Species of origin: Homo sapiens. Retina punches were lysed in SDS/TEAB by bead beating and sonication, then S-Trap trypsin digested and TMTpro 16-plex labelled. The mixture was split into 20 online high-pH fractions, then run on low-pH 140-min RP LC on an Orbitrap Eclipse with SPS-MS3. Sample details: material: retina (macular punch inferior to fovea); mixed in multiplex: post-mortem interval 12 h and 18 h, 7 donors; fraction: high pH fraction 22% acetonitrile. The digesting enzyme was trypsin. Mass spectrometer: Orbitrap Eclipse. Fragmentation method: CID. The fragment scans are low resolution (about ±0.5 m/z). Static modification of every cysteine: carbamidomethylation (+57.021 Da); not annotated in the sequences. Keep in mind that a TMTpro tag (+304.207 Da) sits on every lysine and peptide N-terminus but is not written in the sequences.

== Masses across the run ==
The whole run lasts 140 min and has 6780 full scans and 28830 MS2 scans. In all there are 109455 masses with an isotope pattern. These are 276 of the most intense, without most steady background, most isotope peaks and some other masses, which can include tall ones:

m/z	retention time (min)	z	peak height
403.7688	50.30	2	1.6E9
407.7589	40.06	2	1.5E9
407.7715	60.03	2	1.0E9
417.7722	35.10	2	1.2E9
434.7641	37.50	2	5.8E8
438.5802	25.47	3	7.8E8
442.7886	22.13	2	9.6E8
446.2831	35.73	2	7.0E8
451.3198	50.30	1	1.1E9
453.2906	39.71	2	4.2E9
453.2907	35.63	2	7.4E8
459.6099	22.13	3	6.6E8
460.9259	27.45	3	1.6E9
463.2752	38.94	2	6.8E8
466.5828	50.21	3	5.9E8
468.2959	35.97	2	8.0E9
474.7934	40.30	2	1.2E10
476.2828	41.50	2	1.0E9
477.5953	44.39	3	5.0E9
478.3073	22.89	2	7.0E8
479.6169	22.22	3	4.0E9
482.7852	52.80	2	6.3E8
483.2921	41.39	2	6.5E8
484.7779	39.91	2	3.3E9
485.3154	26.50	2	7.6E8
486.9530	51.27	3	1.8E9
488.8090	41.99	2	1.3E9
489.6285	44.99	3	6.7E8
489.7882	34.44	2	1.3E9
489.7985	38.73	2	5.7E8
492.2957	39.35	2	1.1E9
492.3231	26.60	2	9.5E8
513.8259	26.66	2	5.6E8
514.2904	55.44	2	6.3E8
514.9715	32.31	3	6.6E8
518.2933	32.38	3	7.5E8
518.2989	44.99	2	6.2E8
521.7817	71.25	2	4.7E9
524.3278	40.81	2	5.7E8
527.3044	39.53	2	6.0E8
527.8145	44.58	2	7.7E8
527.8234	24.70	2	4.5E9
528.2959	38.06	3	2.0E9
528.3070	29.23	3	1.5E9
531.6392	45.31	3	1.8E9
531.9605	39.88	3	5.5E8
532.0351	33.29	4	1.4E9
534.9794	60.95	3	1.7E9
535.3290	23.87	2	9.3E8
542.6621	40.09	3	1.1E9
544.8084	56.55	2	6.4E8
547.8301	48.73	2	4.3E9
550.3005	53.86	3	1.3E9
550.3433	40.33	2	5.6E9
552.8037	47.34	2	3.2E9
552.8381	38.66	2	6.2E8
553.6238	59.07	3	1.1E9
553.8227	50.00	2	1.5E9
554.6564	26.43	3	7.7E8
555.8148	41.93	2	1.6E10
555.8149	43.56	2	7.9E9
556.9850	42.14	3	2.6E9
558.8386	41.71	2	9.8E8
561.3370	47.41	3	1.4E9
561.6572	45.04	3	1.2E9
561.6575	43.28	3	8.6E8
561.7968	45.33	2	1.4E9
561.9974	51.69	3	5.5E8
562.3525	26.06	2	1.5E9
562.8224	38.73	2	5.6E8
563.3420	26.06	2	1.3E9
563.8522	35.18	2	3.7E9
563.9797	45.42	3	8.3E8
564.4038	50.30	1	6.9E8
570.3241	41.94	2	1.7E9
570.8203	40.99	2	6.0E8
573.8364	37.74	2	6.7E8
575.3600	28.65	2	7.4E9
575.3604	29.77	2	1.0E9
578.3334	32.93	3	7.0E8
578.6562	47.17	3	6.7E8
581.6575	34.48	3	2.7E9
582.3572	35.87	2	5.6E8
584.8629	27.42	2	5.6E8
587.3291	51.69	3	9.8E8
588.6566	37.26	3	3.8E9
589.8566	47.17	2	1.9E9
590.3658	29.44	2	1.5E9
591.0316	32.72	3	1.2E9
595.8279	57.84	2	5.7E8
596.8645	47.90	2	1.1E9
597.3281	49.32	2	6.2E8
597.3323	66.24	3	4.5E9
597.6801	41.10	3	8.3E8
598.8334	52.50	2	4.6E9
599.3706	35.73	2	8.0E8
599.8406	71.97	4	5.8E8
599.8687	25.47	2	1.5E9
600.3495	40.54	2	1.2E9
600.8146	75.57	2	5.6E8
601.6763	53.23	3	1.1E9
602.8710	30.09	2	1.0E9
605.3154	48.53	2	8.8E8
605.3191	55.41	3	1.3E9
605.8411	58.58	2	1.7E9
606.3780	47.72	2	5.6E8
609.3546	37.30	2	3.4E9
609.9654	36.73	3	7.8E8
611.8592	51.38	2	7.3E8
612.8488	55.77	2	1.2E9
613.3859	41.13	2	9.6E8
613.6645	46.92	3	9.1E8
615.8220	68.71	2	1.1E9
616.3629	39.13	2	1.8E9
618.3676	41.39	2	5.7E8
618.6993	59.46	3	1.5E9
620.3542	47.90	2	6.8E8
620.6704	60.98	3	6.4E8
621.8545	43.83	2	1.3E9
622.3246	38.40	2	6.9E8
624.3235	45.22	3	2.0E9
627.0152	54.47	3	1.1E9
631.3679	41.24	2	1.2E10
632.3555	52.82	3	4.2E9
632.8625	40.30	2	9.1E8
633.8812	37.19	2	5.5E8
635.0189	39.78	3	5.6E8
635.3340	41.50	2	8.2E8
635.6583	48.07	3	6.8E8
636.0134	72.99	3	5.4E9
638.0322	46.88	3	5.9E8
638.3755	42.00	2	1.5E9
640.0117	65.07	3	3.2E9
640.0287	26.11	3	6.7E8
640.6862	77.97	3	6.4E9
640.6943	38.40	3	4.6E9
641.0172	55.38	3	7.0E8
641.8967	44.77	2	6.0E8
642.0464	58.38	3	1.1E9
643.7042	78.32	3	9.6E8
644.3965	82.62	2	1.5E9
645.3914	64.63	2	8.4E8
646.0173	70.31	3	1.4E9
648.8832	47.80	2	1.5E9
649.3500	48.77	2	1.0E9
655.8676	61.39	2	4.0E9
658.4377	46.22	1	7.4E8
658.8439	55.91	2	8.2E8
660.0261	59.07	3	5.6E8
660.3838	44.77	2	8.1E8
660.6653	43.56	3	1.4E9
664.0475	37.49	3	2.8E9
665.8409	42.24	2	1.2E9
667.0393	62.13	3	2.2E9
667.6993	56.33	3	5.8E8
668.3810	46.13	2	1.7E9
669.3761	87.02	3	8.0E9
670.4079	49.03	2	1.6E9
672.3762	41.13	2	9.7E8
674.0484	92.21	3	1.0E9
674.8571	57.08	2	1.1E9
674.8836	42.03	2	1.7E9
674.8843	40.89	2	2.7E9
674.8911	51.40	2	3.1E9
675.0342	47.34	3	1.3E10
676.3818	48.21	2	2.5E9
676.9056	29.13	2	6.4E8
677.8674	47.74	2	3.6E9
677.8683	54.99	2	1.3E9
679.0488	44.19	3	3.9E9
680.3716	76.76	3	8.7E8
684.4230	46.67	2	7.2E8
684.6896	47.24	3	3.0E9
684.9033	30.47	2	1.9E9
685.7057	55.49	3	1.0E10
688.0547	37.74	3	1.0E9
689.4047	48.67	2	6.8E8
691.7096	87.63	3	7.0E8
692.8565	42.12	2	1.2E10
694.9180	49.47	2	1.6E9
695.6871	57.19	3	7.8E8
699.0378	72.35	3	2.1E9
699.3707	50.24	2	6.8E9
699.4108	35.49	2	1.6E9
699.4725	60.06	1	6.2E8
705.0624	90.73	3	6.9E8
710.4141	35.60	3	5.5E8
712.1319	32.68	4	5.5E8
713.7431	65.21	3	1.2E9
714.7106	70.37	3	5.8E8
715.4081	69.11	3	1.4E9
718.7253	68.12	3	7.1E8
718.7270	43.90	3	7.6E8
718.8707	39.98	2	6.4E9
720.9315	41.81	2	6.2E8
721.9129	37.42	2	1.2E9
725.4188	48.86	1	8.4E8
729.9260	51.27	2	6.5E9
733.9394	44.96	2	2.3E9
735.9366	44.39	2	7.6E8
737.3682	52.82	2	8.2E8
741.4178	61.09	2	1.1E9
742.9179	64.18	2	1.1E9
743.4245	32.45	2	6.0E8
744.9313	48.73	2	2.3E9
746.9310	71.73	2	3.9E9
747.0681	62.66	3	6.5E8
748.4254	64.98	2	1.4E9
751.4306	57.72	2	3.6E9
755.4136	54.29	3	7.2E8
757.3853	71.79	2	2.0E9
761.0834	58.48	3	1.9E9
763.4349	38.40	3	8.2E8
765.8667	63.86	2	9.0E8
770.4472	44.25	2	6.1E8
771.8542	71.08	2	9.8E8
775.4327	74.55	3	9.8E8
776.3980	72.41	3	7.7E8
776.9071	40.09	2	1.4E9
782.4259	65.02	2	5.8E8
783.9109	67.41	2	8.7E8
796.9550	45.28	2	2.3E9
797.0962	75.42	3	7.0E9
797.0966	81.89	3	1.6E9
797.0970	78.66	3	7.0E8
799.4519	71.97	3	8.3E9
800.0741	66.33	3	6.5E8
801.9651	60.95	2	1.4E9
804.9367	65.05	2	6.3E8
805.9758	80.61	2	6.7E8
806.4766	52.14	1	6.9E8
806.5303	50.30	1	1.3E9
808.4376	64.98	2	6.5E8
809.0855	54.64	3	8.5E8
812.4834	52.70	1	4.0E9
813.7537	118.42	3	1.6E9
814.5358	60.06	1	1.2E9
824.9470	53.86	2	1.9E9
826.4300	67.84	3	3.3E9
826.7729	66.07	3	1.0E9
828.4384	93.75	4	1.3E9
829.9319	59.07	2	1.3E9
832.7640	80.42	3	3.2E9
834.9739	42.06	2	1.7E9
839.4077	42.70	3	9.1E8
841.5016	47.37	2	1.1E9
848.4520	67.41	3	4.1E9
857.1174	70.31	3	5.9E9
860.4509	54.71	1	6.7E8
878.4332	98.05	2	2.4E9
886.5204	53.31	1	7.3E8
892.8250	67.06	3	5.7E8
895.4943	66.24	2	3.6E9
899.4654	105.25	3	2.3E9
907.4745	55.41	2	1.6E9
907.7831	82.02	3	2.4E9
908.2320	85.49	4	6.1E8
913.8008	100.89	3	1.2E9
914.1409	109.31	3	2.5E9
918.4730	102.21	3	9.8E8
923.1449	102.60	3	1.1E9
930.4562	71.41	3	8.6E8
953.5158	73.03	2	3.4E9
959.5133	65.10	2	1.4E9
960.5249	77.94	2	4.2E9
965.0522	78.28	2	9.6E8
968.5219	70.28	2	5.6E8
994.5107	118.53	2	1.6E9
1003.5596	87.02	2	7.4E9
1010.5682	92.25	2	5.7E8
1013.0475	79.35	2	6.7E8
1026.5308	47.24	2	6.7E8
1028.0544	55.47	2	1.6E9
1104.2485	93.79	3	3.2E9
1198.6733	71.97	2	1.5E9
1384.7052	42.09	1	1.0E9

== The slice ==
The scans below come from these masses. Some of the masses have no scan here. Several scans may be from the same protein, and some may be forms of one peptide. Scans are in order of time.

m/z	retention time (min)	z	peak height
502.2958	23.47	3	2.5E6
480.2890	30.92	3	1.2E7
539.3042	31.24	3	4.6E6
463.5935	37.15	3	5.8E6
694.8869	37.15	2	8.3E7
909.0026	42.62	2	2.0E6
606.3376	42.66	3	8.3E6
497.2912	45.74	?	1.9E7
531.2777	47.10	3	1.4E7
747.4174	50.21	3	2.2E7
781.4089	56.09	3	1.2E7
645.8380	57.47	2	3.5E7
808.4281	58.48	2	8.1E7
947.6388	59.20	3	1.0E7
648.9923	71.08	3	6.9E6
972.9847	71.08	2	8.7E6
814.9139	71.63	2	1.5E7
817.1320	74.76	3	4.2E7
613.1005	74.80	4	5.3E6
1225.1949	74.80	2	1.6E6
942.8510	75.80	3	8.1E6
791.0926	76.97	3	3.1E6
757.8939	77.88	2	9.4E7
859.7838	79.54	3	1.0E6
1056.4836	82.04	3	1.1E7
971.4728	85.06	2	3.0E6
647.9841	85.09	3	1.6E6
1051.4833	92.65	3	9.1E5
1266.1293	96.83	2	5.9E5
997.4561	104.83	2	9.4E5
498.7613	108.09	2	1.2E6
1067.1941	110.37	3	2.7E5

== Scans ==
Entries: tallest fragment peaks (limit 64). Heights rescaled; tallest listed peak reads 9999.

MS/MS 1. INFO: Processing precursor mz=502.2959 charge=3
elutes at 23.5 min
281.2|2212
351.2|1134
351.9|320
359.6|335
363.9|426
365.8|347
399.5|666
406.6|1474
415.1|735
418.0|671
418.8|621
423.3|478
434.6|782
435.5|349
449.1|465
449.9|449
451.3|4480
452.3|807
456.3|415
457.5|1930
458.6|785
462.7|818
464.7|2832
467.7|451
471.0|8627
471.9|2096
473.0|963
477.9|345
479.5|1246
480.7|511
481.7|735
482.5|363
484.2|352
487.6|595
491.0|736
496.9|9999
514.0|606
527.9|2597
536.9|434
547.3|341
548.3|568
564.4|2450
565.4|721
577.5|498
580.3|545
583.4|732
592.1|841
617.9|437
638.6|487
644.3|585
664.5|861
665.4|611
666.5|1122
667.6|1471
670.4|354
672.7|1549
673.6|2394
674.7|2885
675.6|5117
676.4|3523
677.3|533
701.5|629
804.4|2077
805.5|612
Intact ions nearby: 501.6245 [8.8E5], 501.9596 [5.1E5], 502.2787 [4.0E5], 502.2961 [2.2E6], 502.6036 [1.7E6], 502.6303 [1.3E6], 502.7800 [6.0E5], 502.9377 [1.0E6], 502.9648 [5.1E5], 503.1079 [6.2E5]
Identified fragments:
451.3: y1 +K
564.4: y2 +I
701.5: y3 +H
547.3: b2 +QN
804.4: b4 +EQ
471.0: b5²⁺ or y5-H2O²⁺
527.9: b6²⁺ or y6-H2O²⁺
452.3: y1 13C
565.4: y2 13C
805.5: b4 13C
Best hit: QNEQHIK (0.98)
Protein: FK506-binding protein 15 (FKBP15, Q5T1M5)

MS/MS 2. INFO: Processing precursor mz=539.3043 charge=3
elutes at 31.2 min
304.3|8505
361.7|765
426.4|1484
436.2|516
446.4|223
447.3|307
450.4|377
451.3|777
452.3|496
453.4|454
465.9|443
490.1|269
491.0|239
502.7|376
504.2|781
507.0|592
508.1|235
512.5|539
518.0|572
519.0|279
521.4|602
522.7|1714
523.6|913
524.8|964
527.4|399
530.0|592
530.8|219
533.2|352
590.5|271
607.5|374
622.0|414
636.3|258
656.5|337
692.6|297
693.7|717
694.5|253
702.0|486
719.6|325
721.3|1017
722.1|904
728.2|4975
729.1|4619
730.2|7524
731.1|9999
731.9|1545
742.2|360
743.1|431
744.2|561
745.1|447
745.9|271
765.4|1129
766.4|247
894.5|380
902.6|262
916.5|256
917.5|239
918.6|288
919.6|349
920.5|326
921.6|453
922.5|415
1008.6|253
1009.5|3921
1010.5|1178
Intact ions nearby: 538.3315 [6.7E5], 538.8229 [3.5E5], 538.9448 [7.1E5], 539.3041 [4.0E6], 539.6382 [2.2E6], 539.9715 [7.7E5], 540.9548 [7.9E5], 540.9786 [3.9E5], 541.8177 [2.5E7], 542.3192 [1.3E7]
Identified fragments:
607.5: y2 +KR
304.3: y2²⁺
426.4: y4²⁺ +ED
636.3: b3 +M[+15.9949]LA
765.4: b4 +E
894.5: b5 +E
1009.5: b6 +D
721.3: b7²⁺ +K
766.4: b4 13C
1010.5: b6 13C
Best hit: M[+15.9949]LAEEDKR (0.98)
Protein: Golgin subfamily A member 4 (GOLGA4, Q13439)

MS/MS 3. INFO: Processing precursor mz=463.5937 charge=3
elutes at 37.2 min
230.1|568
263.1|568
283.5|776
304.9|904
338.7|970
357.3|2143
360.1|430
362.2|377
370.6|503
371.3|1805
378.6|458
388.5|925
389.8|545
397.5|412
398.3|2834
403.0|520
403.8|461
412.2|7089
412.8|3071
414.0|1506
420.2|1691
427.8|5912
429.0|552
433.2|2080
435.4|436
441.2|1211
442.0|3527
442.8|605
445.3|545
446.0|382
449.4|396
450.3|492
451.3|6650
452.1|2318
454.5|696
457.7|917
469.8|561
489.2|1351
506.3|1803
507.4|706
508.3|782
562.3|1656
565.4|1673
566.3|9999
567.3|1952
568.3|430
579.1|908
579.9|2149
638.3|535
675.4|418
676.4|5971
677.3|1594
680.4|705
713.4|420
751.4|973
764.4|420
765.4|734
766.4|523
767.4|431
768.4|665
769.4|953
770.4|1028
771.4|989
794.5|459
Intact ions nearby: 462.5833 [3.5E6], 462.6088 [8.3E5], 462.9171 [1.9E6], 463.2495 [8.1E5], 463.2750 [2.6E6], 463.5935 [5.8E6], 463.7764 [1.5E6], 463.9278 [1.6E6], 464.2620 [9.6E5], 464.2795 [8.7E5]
Identified fragments:
451.3: y1 +K
566.3: y2 +D
713.4: y3 +F
357.3: y3²⁺
362.2: b1 +G
433.2: b2 +A
562.3: b3 +E
676.4: b4 +N
338.7: b4²⁺
412.2: b5²⁺ +F
457.7: parent-H2O³⁺
452.1: y1 13C
567.3: y2 13C
677.3: b4 13C
Best hit: GAENFDK (0.99)
Protein: Protein kinase C alpha type (PRKCA, P17252)

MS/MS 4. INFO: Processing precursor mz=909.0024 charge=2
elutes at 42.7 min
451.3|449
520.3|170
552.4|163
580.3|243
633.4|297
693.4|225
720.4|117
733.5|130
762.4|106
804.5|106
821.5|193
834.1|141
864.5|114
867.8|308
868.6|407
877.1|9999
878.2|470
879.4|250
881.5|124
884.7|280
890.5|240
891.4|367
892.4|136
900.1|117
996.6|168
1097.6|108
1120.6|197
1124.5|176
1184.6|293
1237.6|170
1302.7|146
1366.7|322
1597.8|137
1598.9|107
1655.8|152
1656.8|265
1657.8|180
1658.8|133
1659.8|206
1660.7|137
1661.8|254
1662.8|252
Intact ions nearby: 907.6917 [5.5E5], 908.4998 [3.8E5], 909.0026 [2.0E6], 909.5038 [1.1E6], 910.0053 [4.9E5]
Identified fragments:
451.3: y1 +K
580.3: y2 +E
693.4: y3 +L
821.5: y4 +Q
1184.6: y7 +SM[+15.9949]E
520.3: b2 +SQ
633.4: b3 +I
720.4: b4 +S
1124.5: b7 +M[+15.9949]EQ
1237.6: b8 +L
1366.7: b9 +E
Best hit: SQISM[+15.9949]EQLEK (0.90)
Protein: Carbonic anhydrase 14 (CA14, Q9ULX7)

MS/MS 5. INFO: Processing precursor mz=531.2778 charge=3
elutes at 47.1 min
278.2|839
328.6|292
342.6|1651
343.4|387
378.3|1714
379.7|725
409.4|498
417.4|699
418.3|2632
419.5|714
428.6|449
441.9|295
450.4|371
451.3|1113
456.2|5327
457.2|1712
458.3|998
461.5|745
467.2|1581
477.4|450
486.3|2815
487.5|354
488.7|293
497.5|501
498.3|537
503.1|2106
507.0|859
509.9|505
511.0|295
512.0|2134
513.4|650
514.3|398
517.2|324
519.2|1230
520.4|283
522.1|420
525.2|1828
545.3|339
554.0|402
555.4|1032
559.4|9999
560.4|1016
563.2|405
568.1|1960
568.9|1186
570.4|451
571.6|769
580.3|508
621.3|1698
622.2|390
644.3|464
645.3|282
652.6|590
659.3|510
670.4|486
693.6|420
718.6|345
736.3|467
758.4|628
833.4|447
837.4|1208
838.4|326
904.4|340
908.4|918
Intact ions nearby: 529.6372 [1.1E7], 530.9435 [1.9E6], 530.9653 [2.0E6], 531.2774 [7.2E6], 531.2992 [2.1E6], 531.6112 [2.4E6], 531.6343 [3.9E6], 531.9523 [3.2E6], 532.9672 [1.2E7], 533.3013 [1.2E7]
Identified fragments:
458.3: y3 +PWR
621.3: y4 +Y
736.3: y5 +D
837.4: y6 +T
908.4: y7 +A
519.2: y8²⁺ +E
418.3: b1 +L
555.4: b2 +H
278.2: b2²⁺
342.6: b3²⁺ +E
378.3: b4²⁺ +A
486.3: b6²⁺ +TD
568.1: b7²⁺ +Y
419.5: b1 13C
622.2: y4 13C
838.4: y6 13C
Best hit: LHEATDYPWR (0.99)
Protein: Laminin subunit gamma-1 (LAMC1, P11047)

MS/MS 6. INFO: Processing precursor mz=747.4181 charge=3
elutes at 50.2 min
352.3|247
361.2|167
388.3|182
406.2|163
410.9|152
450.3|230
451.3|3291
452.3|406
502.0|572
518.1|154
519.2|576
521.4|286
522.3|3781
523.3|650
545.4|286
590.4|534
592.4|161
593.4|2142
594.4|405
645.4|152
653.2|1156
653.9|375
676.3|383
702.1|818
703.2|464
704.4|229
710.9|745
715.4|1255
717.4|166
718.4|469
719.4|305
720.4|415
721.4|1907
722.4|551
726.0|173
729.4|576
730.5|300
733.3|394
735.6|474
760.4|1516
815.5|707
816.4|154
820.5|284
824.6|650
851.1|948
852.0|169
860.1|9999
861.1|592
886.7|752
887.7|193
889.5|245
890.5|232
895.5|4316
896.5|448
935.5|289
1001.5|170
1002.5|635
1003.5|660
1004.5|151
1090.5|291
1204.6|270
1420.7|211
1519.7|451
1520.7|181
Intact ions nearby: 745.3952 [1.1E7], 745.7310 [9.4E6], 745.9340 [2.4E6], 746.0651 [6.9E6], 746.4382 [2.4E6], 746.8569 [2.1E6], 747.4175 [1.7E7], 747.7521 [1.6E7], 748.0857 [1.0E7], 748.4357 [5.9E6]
Identified fragments:
451.3: y1 +K
522.3: y2 +A
593.4: y3 +A
721.4: y4 +Q
820.5: y5 +V
935.5: y6 +D
676.3: y10²⁺
733.3: y11²⁺ +N
406.2: b1 +T
519.2: b2 +I
590.4: b3 +A
718.4: b4 +Q
889.5: b6 +GN
1002.5: b7 +L
545.4: b8²⁺ +S
1204.6: b9 +N[+0.9840]
653.2: b10²⁺ +T
1420.7: b11 +D
710.9: b11²⁺
1519.7: b12 +V
760.4: b12²⁺
824.6: b13²⁺ +Q
860.1: b14²⁺ +A
895.5: b15²⁺ +A
702.1: b11-H2O²⁺
815.5: b13-H2O²⁺
851.1: b14-H2O²⁺
452.3: y1 13C
523.3: y2 13C
594.4: y3 13C
722.4: y4 13C
1520.7: b12 13C
Best hit: TIAQGNLSN[+0.9840]TDVQAAK (0.60) / TIAQGN[+0.9840]LSNTDVQAAK (0.35)
Protein: Cytochrome b-c1 complex subunit 2, mitochondrial (UQCRC2, P22695)

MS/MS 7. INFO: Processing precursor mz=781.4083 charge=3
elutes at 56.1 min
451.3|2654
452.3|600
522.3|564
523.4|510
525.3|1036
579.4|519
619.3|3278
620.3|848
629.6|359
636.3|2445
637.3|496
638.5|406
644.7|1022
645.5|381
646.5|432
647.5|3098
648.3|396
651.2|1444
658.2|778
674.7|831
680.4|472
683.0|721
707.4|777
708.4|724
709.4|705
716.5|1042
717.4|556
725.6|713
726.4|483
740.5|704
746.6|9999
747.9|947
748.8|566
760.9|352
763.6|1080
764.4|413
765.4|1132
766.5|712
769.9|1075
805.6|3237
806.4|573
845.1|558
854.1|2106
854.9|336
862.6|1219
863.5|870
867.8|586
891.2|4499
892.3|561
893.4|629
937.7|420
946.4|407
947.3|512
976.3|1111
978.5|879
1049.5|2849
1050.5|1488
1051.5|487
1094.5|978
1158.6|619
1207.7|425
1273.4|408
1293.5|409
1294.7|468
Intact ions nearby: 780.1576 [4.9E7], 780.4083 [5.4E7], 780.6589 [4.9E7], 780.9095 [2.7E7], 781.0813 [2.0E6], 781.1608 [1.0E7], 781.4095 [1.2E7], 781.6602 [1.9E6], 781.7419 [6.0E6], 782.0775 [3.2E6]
Identified fragments:
451.3: y1 +K
579.4: y2 +Q
636.3: y3 +G
765.4: y4 +E
893.4: y5 +Q
1293.5: y9
647.5: y9²⁺
683.0: y10²⁺ +A
740.5: y11²⁺ +D
862.6: y13²⁺ +PF
619.3: b3 +NSL
978.5: b6 +PFD
1049.5: b7 +A
525.3: b7²⁺
674.7: b10²⁺ +PDS
854.1: b13²⁺ +TQE
716.5: b4 or b11-H2O²⁺
452.3: y1 13C
620.3: b3 13C
637.3: y3 13C
766.5: y4 13C
1050.5: b7 13C
Best hit: NSLPFDAPDSTQEGQK (0.99)
Protein: Hyccin 2 (HYCC2, Q8IXS8)

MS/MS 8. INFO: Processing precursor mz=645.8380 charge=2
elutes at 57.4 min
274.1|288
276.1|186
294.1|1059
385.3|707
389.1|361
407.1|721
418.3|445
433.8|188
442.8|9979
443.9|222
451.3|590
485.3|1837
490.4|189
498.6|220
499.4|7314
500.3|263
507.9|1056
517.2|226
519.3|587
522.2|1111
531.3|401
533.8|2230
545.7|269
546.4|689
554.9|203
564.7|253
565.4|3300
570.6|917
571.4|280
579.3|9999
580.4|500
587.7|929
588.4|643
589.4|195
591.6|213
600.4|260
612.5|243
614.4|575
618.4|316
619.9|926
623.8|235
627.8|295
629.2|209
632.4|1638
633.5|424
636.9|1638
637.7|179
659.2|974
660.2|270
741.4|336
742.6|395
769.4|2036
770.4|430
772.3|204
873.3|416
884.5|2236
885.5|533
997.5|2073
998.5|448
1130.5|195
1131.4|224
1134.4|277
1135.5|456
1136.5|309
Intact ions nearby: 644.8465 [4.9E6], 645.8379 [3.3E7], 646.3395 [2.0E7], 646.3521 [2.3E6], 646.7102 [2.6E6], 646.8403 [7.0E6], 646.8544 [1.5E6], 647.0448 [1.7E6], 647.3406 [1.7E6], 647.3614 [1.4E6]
Identified fragments:
294.1: y2 +CD
407.1: y3 +L
522.2: y4 +D
659.2: y5 +H
772.3: y6 +L
873.3: y7 +T
418.3: b1 +L
519.3: b2 +T
632.4: b3 +L
769.4: b4 +H
884.5: b5 +D
442.8: b5²⁺
997.5: b6 +L
499.4: b6²⁺
579.3: b7²⁺ +C
276.1: y2-H2O
389.1: y3-H2O
614.4: b3-H2O
741.4: a4
636.9: parent-H2O²⁺
633.5: b3 13C
660.2: y5 13C
770.4: b4 13C
885.5: b5 13C
998.5: b6 13C
Best hit: LTLHDLCD (0.99)
Protein: Isoform 3 of Tropomyosin alpha-3 chain (TPM3, P06753-3)

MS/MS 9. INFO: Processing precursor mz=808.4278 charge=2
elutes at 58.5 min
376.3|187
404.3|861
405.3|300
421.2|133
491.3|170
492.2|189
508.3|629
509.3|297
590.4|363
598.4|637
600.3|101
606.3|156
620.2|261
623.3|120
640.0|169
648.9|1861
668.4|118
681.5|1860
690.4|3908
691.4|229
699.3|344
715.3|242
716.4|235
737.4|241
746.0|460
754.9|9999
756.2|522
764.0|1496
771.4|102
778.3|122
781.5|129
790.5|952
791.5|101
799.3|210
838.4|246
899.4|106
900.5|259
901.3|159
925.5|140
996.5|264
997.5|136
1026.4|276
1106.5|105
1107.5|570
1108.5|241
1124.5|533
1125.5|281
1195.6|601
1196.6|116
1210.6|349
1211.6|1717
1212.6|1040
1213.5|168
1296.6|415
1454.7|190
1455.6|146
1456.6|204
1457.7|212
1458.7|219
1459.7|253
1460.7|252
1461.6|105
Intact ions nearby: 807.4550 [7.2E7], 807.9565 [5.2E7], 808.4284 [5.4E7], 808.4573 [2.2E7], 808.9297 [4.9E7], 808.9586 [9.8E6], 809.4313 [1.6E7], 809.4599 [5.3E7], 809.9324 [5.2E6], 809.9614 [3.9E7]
Identified fragments:
421.2: y4
620.2: y6 +QA
1026.4: y10
491.3: b2 +SV
590.4: b3 +V
737.4: b4 +F
838.4: b5 +T
925.5: b6 +S
996.5: b7 +A
1124.5: b8 +Q
1195.6: b9 +A
1296.6: b10 +T
799.3: parent-H2O²⁺
997.5: b7 13C
1196.6: b9 13C
Best hit: SVVFTSAQATTEA (0.90)
Protein: Carbonic anhydrase 14 (CA14, Q9ULX7)

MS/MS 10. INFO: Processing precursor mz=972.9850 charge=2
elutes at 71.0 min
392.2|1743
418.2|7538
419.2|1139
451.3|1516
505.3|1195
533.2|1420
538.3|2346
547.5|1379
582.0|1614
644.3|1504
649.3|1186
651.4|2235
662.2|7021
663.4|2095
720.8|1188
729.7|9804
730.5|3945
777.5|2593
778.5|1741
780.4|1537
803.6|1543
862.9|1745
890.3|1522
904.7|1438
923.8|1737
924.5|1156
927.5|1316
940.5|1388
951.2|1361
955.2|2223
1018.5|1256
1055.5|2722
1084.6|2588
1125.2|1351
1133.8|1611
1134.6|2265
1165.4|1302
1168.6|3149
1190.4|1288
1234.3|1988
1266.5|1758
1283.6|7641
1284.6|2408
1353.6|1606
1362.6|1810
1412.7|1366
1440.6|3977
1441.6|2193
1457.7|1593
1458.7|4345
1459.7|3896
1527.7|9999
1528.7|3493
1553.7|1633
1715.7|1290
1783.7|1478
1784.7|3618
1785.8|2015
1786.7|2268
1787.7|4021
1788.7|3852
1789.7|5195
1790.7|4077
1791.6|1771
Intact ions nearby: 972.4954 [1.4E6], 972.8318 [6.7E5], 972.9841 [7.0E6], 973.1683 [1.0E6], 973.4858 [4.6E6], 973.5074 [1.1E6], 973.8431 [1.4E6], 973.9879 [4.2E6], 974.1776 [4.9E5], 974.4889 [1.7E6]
Identified fragments:
418.2: y3 +GWR
533.2: y4 +D
662.2: y5 +E
890.3: y7 +ID
1018.5: y8 +Q
1165.4: y9 +F
1266.5: y10 +T
1353.6: y11 +S
1440.6: y12 +S
720.8: y12²⁺
1553.7: y13 +I
777.5: y13²⁺
392.2: b1 +S
505.3: b2 +I
780.4: b5 +SST
927.5: b6 +F
1055.5: b7 +Q
1168.6: b8 +I
1283.6: b9 +D
1412.7: b10 +E
1527.7: b11 +D
644.3: y5-H2O
651.4: a4
419.2: y3 13C
1284.6: b9 13C
1441.6: y12 13C
1528.7: b11 13C
Best hit: SISSTFQIDEDGWR (0.99)
Protein: Laminin subunit gamma-1 (LAMC1, P11047)

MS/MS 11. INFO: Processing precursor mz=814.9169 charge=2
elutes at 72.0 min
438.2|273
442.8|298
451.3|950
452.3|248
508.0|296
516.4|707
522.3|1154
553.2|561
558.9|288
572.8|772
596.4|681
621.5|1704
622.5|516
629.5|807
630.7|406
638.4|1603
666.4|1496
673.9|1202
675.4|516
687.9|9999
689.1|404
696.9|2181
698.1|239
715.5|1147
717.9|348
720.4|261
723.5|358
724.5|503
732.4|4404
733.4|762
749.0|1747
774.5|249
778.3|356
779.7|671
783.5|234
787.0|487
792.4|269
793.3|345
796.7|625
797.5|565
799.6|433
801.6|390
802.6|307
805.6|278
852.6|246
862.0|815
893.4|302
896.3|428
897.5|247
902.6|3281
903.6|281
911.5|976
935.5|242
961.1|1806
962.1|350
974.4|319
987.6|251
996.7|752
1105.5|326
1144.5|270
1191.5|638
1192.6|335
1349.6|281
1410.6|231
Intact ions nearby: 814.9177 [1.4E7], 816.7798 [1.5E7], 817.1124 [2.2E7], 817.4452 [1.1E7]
Identified fragments:
438.2: y4
896.3: y8
1191.5: b8
1349.6: b10 +SA
715.5: b4-H2O
897.5: y8 13C
1192.6: b8 13C
Best hit: ATQQPFDVSAFN (0.60)
Protein: Cytochrome b-c1 complex subunit 2, mitochondrial (UQCRC2, P22695), if the peptide is right

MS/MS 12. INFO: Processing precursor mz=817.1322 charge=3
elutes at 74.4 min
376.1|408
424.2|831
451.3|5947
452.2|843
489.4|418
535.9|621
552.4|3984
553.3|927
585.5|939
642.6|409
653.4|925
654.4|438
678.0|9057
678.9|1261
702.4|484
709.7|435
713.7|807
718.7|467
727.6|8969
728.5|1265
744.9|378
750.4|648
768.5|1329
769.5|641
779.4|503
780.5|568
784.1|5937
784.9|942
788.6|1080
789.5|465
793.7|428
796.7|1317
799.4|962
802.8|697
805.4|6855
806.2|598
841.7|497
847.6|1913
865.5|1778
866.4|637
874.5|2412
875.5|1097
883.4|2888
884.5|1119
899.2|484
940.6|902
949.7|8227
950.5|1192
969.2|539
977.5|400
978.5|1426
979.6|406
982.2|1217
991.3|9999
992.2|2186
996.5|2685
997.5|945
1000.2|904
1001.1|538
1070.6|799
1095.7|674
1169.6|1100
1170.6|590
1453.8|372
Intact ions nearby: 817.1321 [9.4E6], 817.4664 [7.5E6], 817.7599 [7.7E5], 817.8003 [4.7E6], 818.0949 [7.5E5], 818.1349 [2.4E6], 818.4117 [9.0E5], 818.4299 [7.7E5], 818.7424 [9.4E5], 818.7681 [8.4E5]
Identified fragments:
451.3: y1 +K
552.4: y2 +T
653.4: y3 +T
768.5: y4 +D
883.4: y5 +D
996.5: y6 +I
1095.7: y7 +V
788.6: y12²⁺
376.1: b1 +A
489.4: b2 +L
874.5: b5 +QEQ
1070.6: b7 +PV
1169.6: b8 +V
585.5: b8²⁺
678.0: b10²⁺ +NA
1453.8: b11 +V
727.6: b11²⁺
784.1: b12²⁺ +I
841.7: b13²⁺ +D
899.2: b14²⁺ +D
949.7: b15²⁺ +T
1000.2: b16²⁺ +T
750.4: y4-H2O
865.5: y5-H2O
978.5: y6-H2O
779.4: y12-H2O²⁺
940.6: b15-H2O²⁺
991.3: b16-H2O²⁺
452.2: y1 13C
553.3: y2 13C
654.4: y3 13C
769.5: y4 13C
875.5: b5 13C
884.5: y5 13C
979.6: y6-H2O 13C
997.5: y6 13C
1170.6: b8 13C
Best hit: ALQEQPVVNAVIDDTTK (0.99)
Protein: Dihydrolipoyllysine-residue succinyltransferase component of 2-oxoglutarate dehydrogenase complex, mitochondrial (DLST, P36957)

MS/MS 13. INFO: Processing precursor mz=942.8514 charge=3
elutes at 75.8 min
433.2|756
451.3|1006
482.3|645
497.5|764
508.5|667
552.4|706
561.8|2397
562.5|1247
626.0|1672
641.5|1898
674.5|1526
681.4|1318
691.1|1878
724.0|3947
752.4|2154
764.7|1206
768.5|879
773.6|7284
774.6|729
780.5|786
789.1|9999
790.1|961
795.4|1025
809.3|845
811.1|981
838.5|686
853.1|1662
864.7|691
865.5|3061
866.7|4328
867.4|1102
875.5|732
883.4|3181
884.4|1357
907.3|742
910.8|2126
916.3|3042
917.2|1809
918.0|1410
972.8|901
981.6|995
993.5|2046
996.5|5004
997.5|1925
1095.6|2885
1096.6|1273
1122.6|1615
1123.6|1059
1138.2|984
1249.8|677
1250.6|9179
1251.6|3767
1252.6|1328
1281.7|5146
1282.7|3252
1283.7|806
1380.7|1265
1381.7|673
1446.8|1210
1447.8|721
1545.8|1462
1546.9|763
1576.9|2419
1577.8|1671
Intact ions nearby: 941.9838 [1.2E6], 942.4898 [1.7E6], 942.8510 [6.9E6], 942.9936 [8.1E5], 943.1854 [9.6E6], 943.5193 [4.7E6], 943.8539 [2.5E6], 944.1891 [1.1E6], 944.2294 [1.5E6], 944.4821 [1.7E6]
Relative to scan 12, the neutral mass is about 377.16 Da heavier. Recurring here: that scan's y1, y2, y4, y5, y6 and y7. Moved by the same mass, divided by the ion's charge: scan 12's b8²⁺ to 773.6 (b12²⁺ here), b10²⁺ to 866.7 (b14²⁺ here), b11²⁺ to 916.3 (b15²⁺ here).
Identified fragments:
451.3: y1 +K
552.4: y2 +T
768.5: y4 +DT
883.4: y5 +D
996.5: y6 +I
1095.6: y7 +V
1281.7: y9 +N[+0.9840]A
641.5: y9²⁺
1380.7: y10 +V
691.1: y10²⁺
1576.9: y12 +PV
789.1: y12²⁺
853.1: y13²⁺ +Q
981.6: y15²⁺ +QE
681.4: b4
752.4: b5 +A
865.5: b6 +L
993.5: b7 +Q
497.5: b7²⁺
1122.6: b8 +E
561.8: b8²⁺
1250.6: b9 +Q
626.0: b9²⁺
674.5: b10²⁺ +P
1446.8: b11 +V
724.0: b11²⁺
1545.8: b12 +V
773.6: b12²⁺
866.7: b14²⁺ +N[+0.9840]A
916.3: b15²⁺ +V
972.8: b16²⁺ or y15-H2O²⁺
1138.2: b19²⁺ or y18-H2O²⁺
884.4: y5 13C
997.5: y6 13C
1096.6: y7 13C
1123.6: b8 13C
1251.6: b9 13C
1282.7: y9 13C
1381.7: y10 13C
1447.8: b11 13C
1546.9: b12 13C
1577.8: y12 13C
Best hit: ASAFALQEQPVVN[+0.9840]AVIDDTTK (0.95)
Protein: Dihydrolipoyllysine-residue succinyltransferase component of 2-oxoglutarate dehydrogenase complex, mitochondrial (DLST, P36957)

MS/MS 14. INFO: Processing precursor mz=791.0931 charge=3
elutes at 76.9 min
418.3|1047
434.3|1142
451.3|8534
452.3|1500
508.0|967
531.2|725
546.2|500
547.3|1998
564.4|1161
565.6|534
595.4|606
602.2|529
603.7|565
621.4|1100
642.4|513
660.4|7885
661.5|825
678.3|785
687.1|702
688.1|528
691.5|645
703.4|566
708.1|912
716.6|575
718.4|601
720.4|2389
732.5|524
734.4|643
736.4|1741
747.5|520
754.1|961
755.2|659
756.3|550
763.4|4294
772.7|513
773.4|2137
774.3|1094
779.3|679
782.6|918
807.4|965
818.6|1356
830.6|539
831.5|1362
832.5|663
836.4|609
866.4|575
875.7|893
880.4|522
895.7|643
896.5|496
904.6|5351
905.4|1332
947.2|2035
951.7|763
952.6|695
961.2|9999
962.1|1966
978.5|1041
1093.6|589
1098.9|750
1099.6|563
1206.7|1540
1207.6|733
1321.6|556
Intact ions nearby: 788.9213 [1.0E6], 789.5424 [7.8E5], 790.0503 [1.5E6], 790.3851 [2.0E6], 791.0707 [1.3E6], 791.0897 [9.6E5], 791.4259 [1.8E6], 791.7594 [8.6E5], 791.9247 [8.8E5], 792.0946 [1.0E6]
Identified fragments:
451.3: y1 +K
564.4: y2 +I
621.4: y3 +G
736.4: y4 +N[+0.9840]
807.4: y5 +A
418.3: b1 +I
732.5: b4 +QEG
831.5: b5 +V
978.5: b6 +F
1093.6: b7 +D
1206.7: b8 +I
1321.6: b9 +N[+0.9840]
818.6: b12²⁺ +NEA
904.6: b14²⁺ +N[+0.9840]G
961.2: b15²⁺ +I
434.3: y1-NH3
547.3: y2-NH3 or b7²⁺
452.3: y1 13C
565.6: y2 13C
832.5: b5 13C
1207.6: b8 13C
Best hit: IQEGVFDIN[+0.9840]NEAN[+0.9840]GIK (0.80) / IQEGVFDINN[+0.9840]EAN[+0.9840]GIK (0.15)
Protein: Ras-related protein Rab-2A (RAB2A, P61019)

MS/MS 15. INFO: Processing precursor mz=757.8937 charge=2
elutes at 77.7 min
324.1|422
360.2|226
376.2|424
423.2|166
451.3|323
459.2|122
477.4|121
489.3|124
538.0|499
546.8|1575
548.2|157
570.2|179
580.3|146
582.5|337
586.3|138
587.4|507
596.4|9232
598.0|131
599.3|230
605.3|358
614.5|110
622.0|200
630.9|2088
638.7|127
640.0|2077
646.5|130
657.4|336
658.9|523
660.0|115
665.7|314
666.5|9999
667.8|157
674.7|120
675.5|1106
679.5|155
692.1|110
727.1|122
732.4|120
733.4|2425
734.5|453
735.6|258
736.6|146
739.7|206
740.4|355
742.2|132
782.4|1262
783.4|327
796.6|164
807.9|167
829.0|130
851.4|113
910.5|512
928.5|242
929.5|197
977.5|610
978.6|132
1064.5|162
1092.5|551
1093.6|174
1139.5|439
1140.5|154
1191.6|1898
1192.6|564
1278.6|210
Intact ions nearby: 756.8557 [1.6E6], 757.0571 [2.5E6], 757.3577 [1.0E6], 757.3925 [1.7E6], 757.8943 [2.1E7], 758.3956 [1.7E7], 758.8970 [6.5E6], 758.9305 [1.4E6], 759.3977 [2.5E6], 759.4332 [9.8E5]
Identified fragments:
324.1: y3 +SAF
782.4: y7
910.5: y8 +Q
1139.5: y10 +TQ
376.2: b1 +A
605.3: b3 +TQ
733.4: b4 +Q
977.5: b6 +PF
1092.5: b7 +D
1191.6: b8 +V
1278.6: b9 +S
587.4: b3-H2O
734.5: b4 13C
783.4: y7 13C
978.6: b6 13C
1093.6: b7 13C
1140.5: y10 13C
1192.6: b8 13C
Best hit: ATQQPFDVSAF (0.99)
Protein: Cytochrome b-c1 complex subunit 2, mitochondrial (UQCRC2, P22695)

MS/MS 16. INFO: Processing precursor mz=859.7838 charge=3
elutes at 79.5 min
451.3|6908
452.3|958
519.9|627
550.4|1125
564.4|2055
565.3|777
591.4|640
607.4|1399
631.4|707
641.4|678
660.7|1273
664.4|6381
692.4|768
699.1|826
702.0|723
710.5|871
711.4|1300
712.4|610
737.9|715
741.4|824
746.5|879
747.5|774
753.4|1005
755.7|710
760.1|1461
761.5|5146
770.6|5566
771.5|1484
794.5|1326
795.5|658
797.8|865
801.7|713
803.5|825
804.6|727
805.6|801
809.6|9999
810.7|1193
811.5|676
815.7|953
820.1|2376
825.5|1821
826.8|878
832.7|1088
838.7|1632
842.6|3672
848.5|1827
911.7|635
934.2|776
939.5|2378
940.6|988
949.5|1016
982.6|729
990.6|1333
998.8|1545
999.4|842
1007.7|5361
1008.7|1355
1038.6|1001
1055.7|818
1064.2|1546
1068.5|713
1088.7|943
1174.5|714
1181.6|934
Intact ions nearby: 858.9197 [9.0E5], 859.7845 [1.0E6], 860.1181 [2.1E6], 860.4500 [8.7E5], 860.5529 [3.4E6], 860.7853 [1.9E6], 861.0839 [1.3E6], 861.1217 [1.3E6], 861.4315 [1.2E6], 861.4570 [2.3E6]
Identified fragments:
451.3: y1 +K
564.4: y2 +L
711.4: y3 +M[+15.9949]
825.5: y4 +N
939.5: y5 +N
1038.6: y6 +V
519.9: y6²⁺
641.4: y8²⁺ +NE
699.1: y9²⁺ +D
753.4: b4
1068.5: b7 +VTD
1181.6: b8 +L
591.4: b8²⁺
770.6: b11²⁺ +DNE
820.1: b12²⁺ +V
1007.7: b15²⁺ +NNM[+15.9949]
1064.2: b16²⁺ +L
746.5: y10-H2O²⁺
761.5: b11-H2O²⁺
452.3: y1 13C
565.3: y2 13C
712.4: y3 13C
940.6: y5 13C
Best hit: TFAEVTDLDNEVNNM[+15.9949]LK (0.99)
Protein: Laminin subunit gamma-1 (LAMC1, P11047)

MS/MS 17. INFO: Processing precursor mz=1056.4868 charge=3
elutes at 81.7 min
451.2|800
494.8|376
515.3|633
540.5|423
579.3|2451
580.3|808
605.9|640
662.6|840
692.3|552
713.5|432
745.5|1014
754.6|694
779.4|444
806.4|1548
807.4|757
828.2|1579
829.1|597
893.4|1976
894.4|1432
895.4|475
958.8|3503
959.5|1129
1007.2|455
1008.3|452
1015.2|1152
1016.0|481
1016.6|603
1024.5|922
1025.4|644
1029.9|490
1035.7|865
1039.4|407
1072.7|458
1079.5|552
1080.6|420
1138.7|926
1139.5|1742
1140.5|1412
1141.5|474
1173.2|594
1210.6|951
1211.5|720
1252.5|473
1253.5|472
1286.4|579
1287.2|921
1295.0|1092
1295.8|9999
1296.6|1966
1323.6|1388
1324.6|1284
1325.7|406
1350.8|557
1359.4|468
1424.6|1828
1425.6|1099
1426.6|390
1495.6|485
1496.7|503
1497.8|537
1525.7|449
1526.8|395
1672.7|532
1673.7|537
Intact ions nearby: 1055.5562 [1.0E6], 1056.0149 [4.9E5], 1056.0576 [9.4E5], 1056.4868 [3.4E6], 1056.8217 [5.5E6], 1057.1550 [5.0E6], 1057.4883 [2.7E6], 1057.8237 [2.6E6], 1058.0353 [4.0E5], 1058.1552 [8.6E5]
Identified fragments:
451.2: y3 +EM[+15.9949]R
579.3: y4 +Q
692.3: y5 +I
806.4: y6 +N
893.4: y7 +S
1024.5: y8 +M
1139.5: y9 +D
1252.5: y10 +I
1495.6: y12 +NE
1079.5: b7
1210.6: b8 +M
1323.6: b9 +L
662.6: b9²⁺
1424.6: b10 +T
1525.7: b11 +T
1672.7: b12 +F
958.8: b14²⁺ +NE
1015.2: b15²⁺ +I
1072.7: b16²⁺ +D
1295.0: b20²⁺
828.2: b12-H2O²⁺
580.3: y4 13C
807.4: y6 13C
894.4: y7 13C
1025.4: y8 13C
1140.5: y9 13C
1211.5: b8 13C
1324.6: b9 13C
1425.6: b10 13C
1496.7: y12 13C
1526.8: b11 13C
1673.7: b12 13C
Best hit: EAQNTCAMLTTFNEIDMSNIQEM[+15.9949]R (0.99)
Protein: Dihydrolipoyllysine-residue succinyltransferase component of 2-oxoglutarate dehydrogenase complex, mitochondrial (DLST, P36957)

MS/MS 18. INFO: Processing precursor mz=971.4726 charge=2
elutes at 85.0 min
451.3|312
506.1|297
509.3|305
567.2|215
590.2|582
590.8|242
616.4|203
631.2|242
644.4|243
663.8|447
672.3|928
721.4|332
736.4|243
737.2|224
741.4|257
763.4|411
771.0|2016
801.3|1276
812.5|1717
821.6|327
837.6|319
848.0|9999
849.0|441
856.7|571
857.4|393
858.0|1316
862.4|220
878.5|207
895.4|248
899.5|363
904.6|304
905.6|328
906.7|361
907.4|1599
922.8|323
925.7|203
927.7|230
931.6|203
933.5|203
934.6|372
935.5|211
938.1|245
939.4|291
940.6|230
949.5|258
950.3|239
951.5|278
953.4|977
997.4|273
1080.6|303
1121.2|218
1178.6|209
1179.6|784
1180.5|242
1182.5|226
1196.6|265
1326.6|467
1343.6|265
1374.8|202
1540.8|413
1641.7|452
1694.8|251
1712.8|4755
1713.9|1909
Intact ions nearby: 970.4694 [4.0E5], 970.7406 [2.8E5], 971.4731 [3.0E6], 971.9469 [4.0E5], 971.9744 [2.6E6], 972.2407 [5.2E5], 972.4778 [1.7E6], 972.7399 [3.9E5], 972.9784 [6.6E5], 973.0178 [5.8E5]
Identified fragments:
616.4: y6
763.4: y7 +F
862.4: y8 +V
1080.6: b7
1179.6: b8 +V
1326.6: b9 +F
1540.8: b11 +DV
1641.7: b12 +T
1712.8: b13 +A
949.5: b6-H2O
1694.8: b13-H2O
939.4: a6
1180.5: b8 13C
1713.9: b13 13C
Best hit: GADCCVLVFDVTAPN (0.90)
Protein: Ras-related protein Rab-7a (RAB7A, P51149)

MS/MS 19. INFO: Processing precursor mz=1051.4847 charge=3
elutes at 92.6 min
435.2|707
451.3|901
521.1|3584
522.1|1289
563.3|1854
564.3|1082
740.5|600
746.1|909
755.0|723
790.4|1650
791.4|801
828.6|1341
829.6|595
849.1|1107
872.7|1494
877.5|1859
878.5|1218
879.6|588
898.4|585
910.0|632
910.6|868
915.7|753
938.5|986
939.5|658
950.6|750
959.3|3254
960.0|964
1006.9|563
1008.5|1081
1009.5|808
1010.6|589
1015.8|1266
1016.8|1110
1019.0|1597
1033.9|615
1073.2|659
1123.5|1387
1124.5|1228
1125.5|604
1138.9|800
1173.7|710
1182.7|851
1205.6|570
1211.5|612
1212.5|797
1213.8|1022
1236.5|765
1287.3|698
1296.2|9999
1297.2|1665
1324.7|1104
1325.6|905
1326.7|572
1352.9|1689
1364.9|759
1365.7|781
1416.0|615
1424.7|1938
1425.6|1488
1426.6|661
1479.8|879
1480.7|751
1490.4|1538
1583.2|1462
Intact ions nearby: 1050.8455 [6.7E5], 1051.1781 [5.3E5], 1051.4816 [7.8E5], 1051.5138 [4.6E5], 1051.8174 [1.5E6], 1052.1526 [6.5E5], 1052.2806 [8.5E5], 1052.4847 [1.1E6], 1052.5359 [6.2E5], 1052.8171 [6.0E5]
Identified fragments:
435.2: y3 +EMR
563.3: y4 +Q
790.4: y6 +NI
877.5: y7 +S
1008.5: y8 +M
1123.5: y9 +D
1236.5: y10 +I
1365.7: y11 +E
1479.8: y12 +N
740.5: y12²⁺
1211.5: b8
1324.7: b9 +L
959.3: b14²⁺
1015.8: b15²⁺ +I
1073.2: b16²⁺ +D
1138.9: b17²⁺ +M
828.6: b12-H2O²⁺
791.4: y6 13C
878.5: y7 13C
1124.5: y9 13C
1325.6: b9 13C
Best hit: EAQN[+0.9840]TCAMLTTFNEIDMSNIQEMR (0.80) / EAQ[+0.9840]NTCAMLTTFNEIDMSNIQEMR (0.10)
Protein: Dihydrolipoyllysine-residue succinyltransferase component of 2-oxoglutarate dehydrogenase complex, mitochondrial (DLST, P36957)

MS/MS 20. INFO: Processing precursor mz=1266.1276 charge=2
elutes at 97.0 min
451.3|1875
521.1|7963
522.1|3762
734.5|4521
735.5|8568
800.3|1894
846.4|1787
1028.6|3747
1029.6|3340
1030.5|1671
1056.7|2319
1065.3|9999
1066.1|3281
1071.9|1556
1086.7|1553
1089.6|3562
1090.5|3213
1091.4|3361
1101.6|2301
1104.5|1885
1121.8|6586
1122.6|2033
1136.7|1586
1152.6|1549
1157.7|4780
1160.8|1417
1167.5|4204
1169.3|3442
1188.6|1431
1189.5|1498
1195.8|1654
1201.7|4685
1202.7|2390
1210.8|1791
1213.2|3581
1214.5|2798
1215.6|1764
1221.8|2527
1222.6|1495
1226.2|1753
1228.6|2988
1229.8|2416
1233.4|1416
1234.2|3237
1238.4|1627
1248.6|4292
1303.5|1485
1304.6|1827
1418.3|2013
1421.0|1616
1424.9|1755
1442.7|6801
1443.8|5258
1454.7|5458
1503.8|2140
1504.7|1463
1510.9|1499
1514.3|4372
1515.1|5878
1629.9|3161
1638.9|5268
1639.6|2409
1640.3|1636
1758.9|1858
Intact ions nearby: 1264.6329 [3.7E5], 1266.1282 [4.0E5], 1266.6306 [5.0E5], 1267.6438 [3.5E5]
Identified fragments:
1089.6: y11
1188.6: y12 +V
1303.5: y13 +D
1503.8: y15 +SL
1028.6: b7
1228.6: b9 +SL
1442.7: b11 +DV
734.5: b5-H2O
1210.8: b9-H2O
1229.8: b9 13C
1443.8: b11 13C
1504.7: y15 13C
Best hit: ATFAGLYSLDVGEEGDQAIAEA (0.60)
Protein: Glutathione synthetase (GSS, P48637), if the peptide is right

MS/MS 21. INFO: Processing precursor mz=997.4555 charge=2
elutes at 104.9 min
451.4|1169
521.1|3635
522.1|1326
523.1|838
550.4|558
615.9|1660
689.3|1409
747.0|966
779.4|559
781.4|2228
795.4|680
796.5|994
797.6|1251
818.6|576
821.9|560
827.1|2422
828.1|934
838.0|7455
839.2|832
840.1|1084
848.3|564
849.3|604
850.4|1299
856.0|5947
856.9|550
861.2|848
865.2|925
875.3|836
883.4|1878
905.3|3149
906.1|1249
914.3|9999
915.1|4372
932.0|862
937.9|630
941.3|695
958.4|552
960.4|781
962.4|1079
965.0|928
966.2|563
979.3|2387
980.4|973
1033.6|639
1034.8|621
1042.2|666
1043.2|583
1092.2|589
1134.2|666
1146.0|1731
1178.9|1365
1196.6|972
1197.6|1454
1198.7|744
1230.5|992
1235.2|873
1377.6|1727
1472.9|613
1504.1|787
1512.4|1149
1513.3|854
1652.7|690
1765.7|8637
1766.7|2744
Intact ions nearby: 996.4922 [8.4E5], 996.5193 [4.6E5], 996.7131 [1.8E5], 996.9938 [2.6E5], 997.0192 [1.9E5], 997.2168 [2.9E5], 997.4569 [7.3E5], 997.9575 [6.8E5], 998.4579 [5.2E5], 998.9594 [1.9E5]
Identified fragments:
1230.5: b8
1377.6: b9 +F
1652.7: b11 +DC
1765.7: b12 +L
550.4: b2-NH3
1766.7: b12 13C
Best hit: VYDACMDAFDCLPL (0.80)
Protein: Protein phosphatase 3 catalytic subunit alpha (PPP3CA, Q08209), if the peptide is right

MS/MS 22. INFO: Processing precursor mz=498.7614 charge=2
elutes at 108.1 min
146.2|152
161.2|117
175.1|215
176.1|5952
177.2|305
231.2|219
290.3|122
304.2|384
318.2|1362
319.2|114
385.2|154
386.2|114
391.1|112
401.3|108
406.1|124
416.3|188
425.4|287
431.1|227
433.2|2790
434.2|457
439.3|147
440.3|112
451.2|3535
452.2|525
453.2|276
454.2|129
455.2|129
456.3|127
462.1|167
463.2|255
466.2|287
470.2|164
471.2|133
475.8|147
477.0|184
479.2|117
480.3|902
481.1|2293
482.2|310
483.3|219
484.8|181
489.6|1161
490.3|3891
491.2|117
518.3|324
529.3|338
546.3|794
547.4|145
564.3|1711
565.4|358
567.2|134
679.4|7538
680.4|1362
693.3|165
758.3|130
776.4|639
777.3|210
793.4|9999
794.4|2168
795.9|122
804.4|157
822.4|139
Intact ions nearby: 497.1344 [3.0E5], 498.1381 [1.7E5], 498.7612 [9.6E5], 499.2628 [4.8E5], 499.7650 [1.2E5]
Identified fragments: none made
Best hit: unidentified

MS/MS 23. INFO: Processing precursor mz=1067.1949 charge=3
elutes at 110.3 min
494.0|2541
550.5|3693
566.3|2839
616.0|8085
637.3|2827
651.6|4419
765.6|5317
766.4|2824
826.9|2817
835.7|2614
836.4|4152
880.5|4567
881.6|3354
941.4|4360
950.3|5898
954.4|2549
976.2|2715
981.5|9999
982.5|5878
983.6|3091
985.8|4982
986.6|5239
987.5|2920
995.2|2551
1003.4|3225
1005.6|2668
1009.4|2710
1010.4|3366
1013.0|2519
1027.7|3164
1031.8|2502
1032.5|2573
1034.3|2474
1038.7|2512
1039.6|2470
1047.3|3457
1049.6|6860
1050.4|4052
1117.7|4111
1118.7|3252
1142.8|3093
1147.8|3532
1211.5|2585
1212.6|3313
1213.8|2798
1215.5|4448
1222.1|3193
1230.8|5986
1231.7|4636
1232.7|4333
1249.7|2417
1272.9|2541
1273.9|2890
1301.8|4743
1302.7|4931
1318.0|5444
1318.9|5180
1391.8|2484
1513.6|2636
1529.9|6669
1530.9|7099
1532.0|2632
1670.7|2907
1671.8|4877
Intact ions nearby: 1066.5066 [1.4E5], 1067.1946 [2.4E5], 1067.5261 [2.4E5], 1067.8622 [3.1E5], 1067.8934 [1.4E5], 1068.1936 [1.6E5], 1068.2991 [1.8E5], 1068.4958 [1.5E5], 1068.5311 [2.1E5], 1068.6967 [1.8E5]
Identified fragments:
566.3: y4
637.3: y5 +A
880.5: y7 +DQ
981.5: y8 +T
1211.5: y10 +MV
1670.7: y15
950.3: y17²⁺ +N[+0.9840]L
985.8: y18²⁺ +A
1391.8: y25²⁺
1117.7: b7
1230.8: b8 +I
1301.8: b9 +A
1529.9: b11 +N[+0.9840]L
995.2: b16²⁺
1318.0: b22²⁺
1513.6: b25²⁺ +FED
826.9: y15-H2O²⁺
835.7: b13-H2O²⁺ or y15²⁺
982.5: y8 13C
1118.7: b7 13C
1231.7: b8 13C
1530.9: b11 13C
Best hit: LQELESLIAN[+0.9840]LGTGDEMVTDQAFEDR (0.55) / LQ[+0.9840]ELESLIANLGTGDEMVTDQAFEDR (0.05) / LQELESLIANLGTGDEMVTDQ[+0.9840]AFEDR (0.05)
Protein: Laminin subunit gamma-1 (LAMC1, P11047), if the peptide is right

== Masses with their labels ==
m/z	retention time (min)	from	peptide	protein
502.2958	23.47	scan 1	QNEQHIK	FKBP15
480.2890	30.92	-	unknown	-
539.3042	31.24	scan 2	M[+15.9949]LAEEDKR	GOLGA4
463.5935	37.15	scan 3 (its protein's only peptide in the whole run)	GAENFDK	PRKCA (rests on one peptide)
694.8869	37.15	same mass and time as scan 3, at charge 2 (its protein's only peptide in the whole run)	GAENFDK	PRKCA (rests on one peptide)
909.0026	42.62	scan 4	SQISM[+15.9949]EQLEK	CA14
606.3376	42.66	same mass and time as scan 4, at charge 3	SQISM[+15.9949]EQLEK	CA14
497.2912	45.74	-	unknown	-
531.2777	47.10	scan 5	LHEATDYPWR	LAMC1
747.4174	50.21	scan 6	TIAQGNLSN[+0.9840]TDVQAAK (site uncertain)	UQCRC2
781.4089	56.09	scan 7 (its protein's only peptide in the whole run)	NSLPFDAPDSTQEGQK	HYCC2 (rests on one peptide)
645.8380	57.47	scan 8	LTLHDLCD	TPM3
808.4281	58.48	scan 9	SVVFTSAQATTEA	CA14
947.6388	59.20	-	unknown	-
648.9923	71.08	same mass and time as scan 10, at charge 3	SISSTFQIDEDGWR	LAMC1
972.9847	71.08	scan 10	SISSTFQIDEDGWR	LAMC1
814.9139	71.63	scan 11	ATQQPFDVSAFN (uncertain)	UQCRC2, if the peptide is right
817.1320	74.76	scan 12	ALQEQPVVNAVIDDTTK	DLST
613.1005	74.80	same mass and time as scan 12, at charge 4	ALQEQPVVNAVIDDTTK	DLST
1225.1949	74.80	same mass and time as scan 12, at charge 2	ALQEQPVVNAVIDDTTK	DLST
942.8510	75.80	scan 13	ASAFALQEQPVVN[+0.9840]AVIDDTTK	DLST
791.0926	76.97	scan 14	IQEGVFDIN[+0.9840]NEAN[+0.9840]GIK (site uncertain)	RAB2A
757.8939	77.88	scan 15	ATQQPFDVSAF	UQCRC2
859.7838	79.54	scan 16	TFAEVTDLDNEVNNM[+15.9949]LK	LAMC1
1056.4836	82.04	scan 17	EAQNTCAMLTTFNEIDMSNIQEM[+15.9949]R	DLST
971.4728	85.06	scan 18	GADCCVLVFDVTAPN	RAB7A
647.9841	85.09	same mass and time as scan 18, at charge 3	GADCCVLVFDVTAPN	RAB7A
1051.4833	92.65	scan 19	EAQN[+0.9840]TCAMLTTFNEIDMSNIQEMR (site uncertain)	DLST
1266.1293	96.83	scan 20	ATFAGLYSLDVGEEGDQAIAEA (uncertain)	GSS, if the peptide is right
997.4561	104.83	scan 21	VYDACMDAFDCLPL (uncertain)	PPP3CA, if the peptide is right
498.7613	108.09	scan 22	unknown	-
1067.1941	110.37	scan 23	LQELESLIAN[+0.9840]LGTGDEMVTDQAFEDR (uncertain)	LAMC1, if the peptide is right

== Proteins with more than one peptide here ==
- Scans 4 and 9: 2 peptides of Carbonic anhydrase 14 (CA14, Q9ULX7). These scans cover residues 234-243 and 325-337 of its 337 residues.
- Scans 5, 10 and 16: 3 peptides of Laminin subunit gamma-1 (LAMC1, P11047). These scans cover residues 514-527, 627-636 and 1450-1466 of its 1609 residues. Scan 23 may belong here too.
- Scans 6 and 15: 2 peptides of Cytochrome b-c1 complex subunit 2, mitochondrial (UQCRC2, P22695). These scans cover residues 316-326 and 360-375 of its 453 residues. Scan 11 may belong here too.
- Scans 12, 13, 17 and 19: 3 peptides of Dihydrolipoyllysine-residue succinyltransferase component of 2-oxoglutarate dehydrogenase complex, mitochondrial (DLST, P36957). These scans cover residues 240-263 and 287-307 of its 453 residues.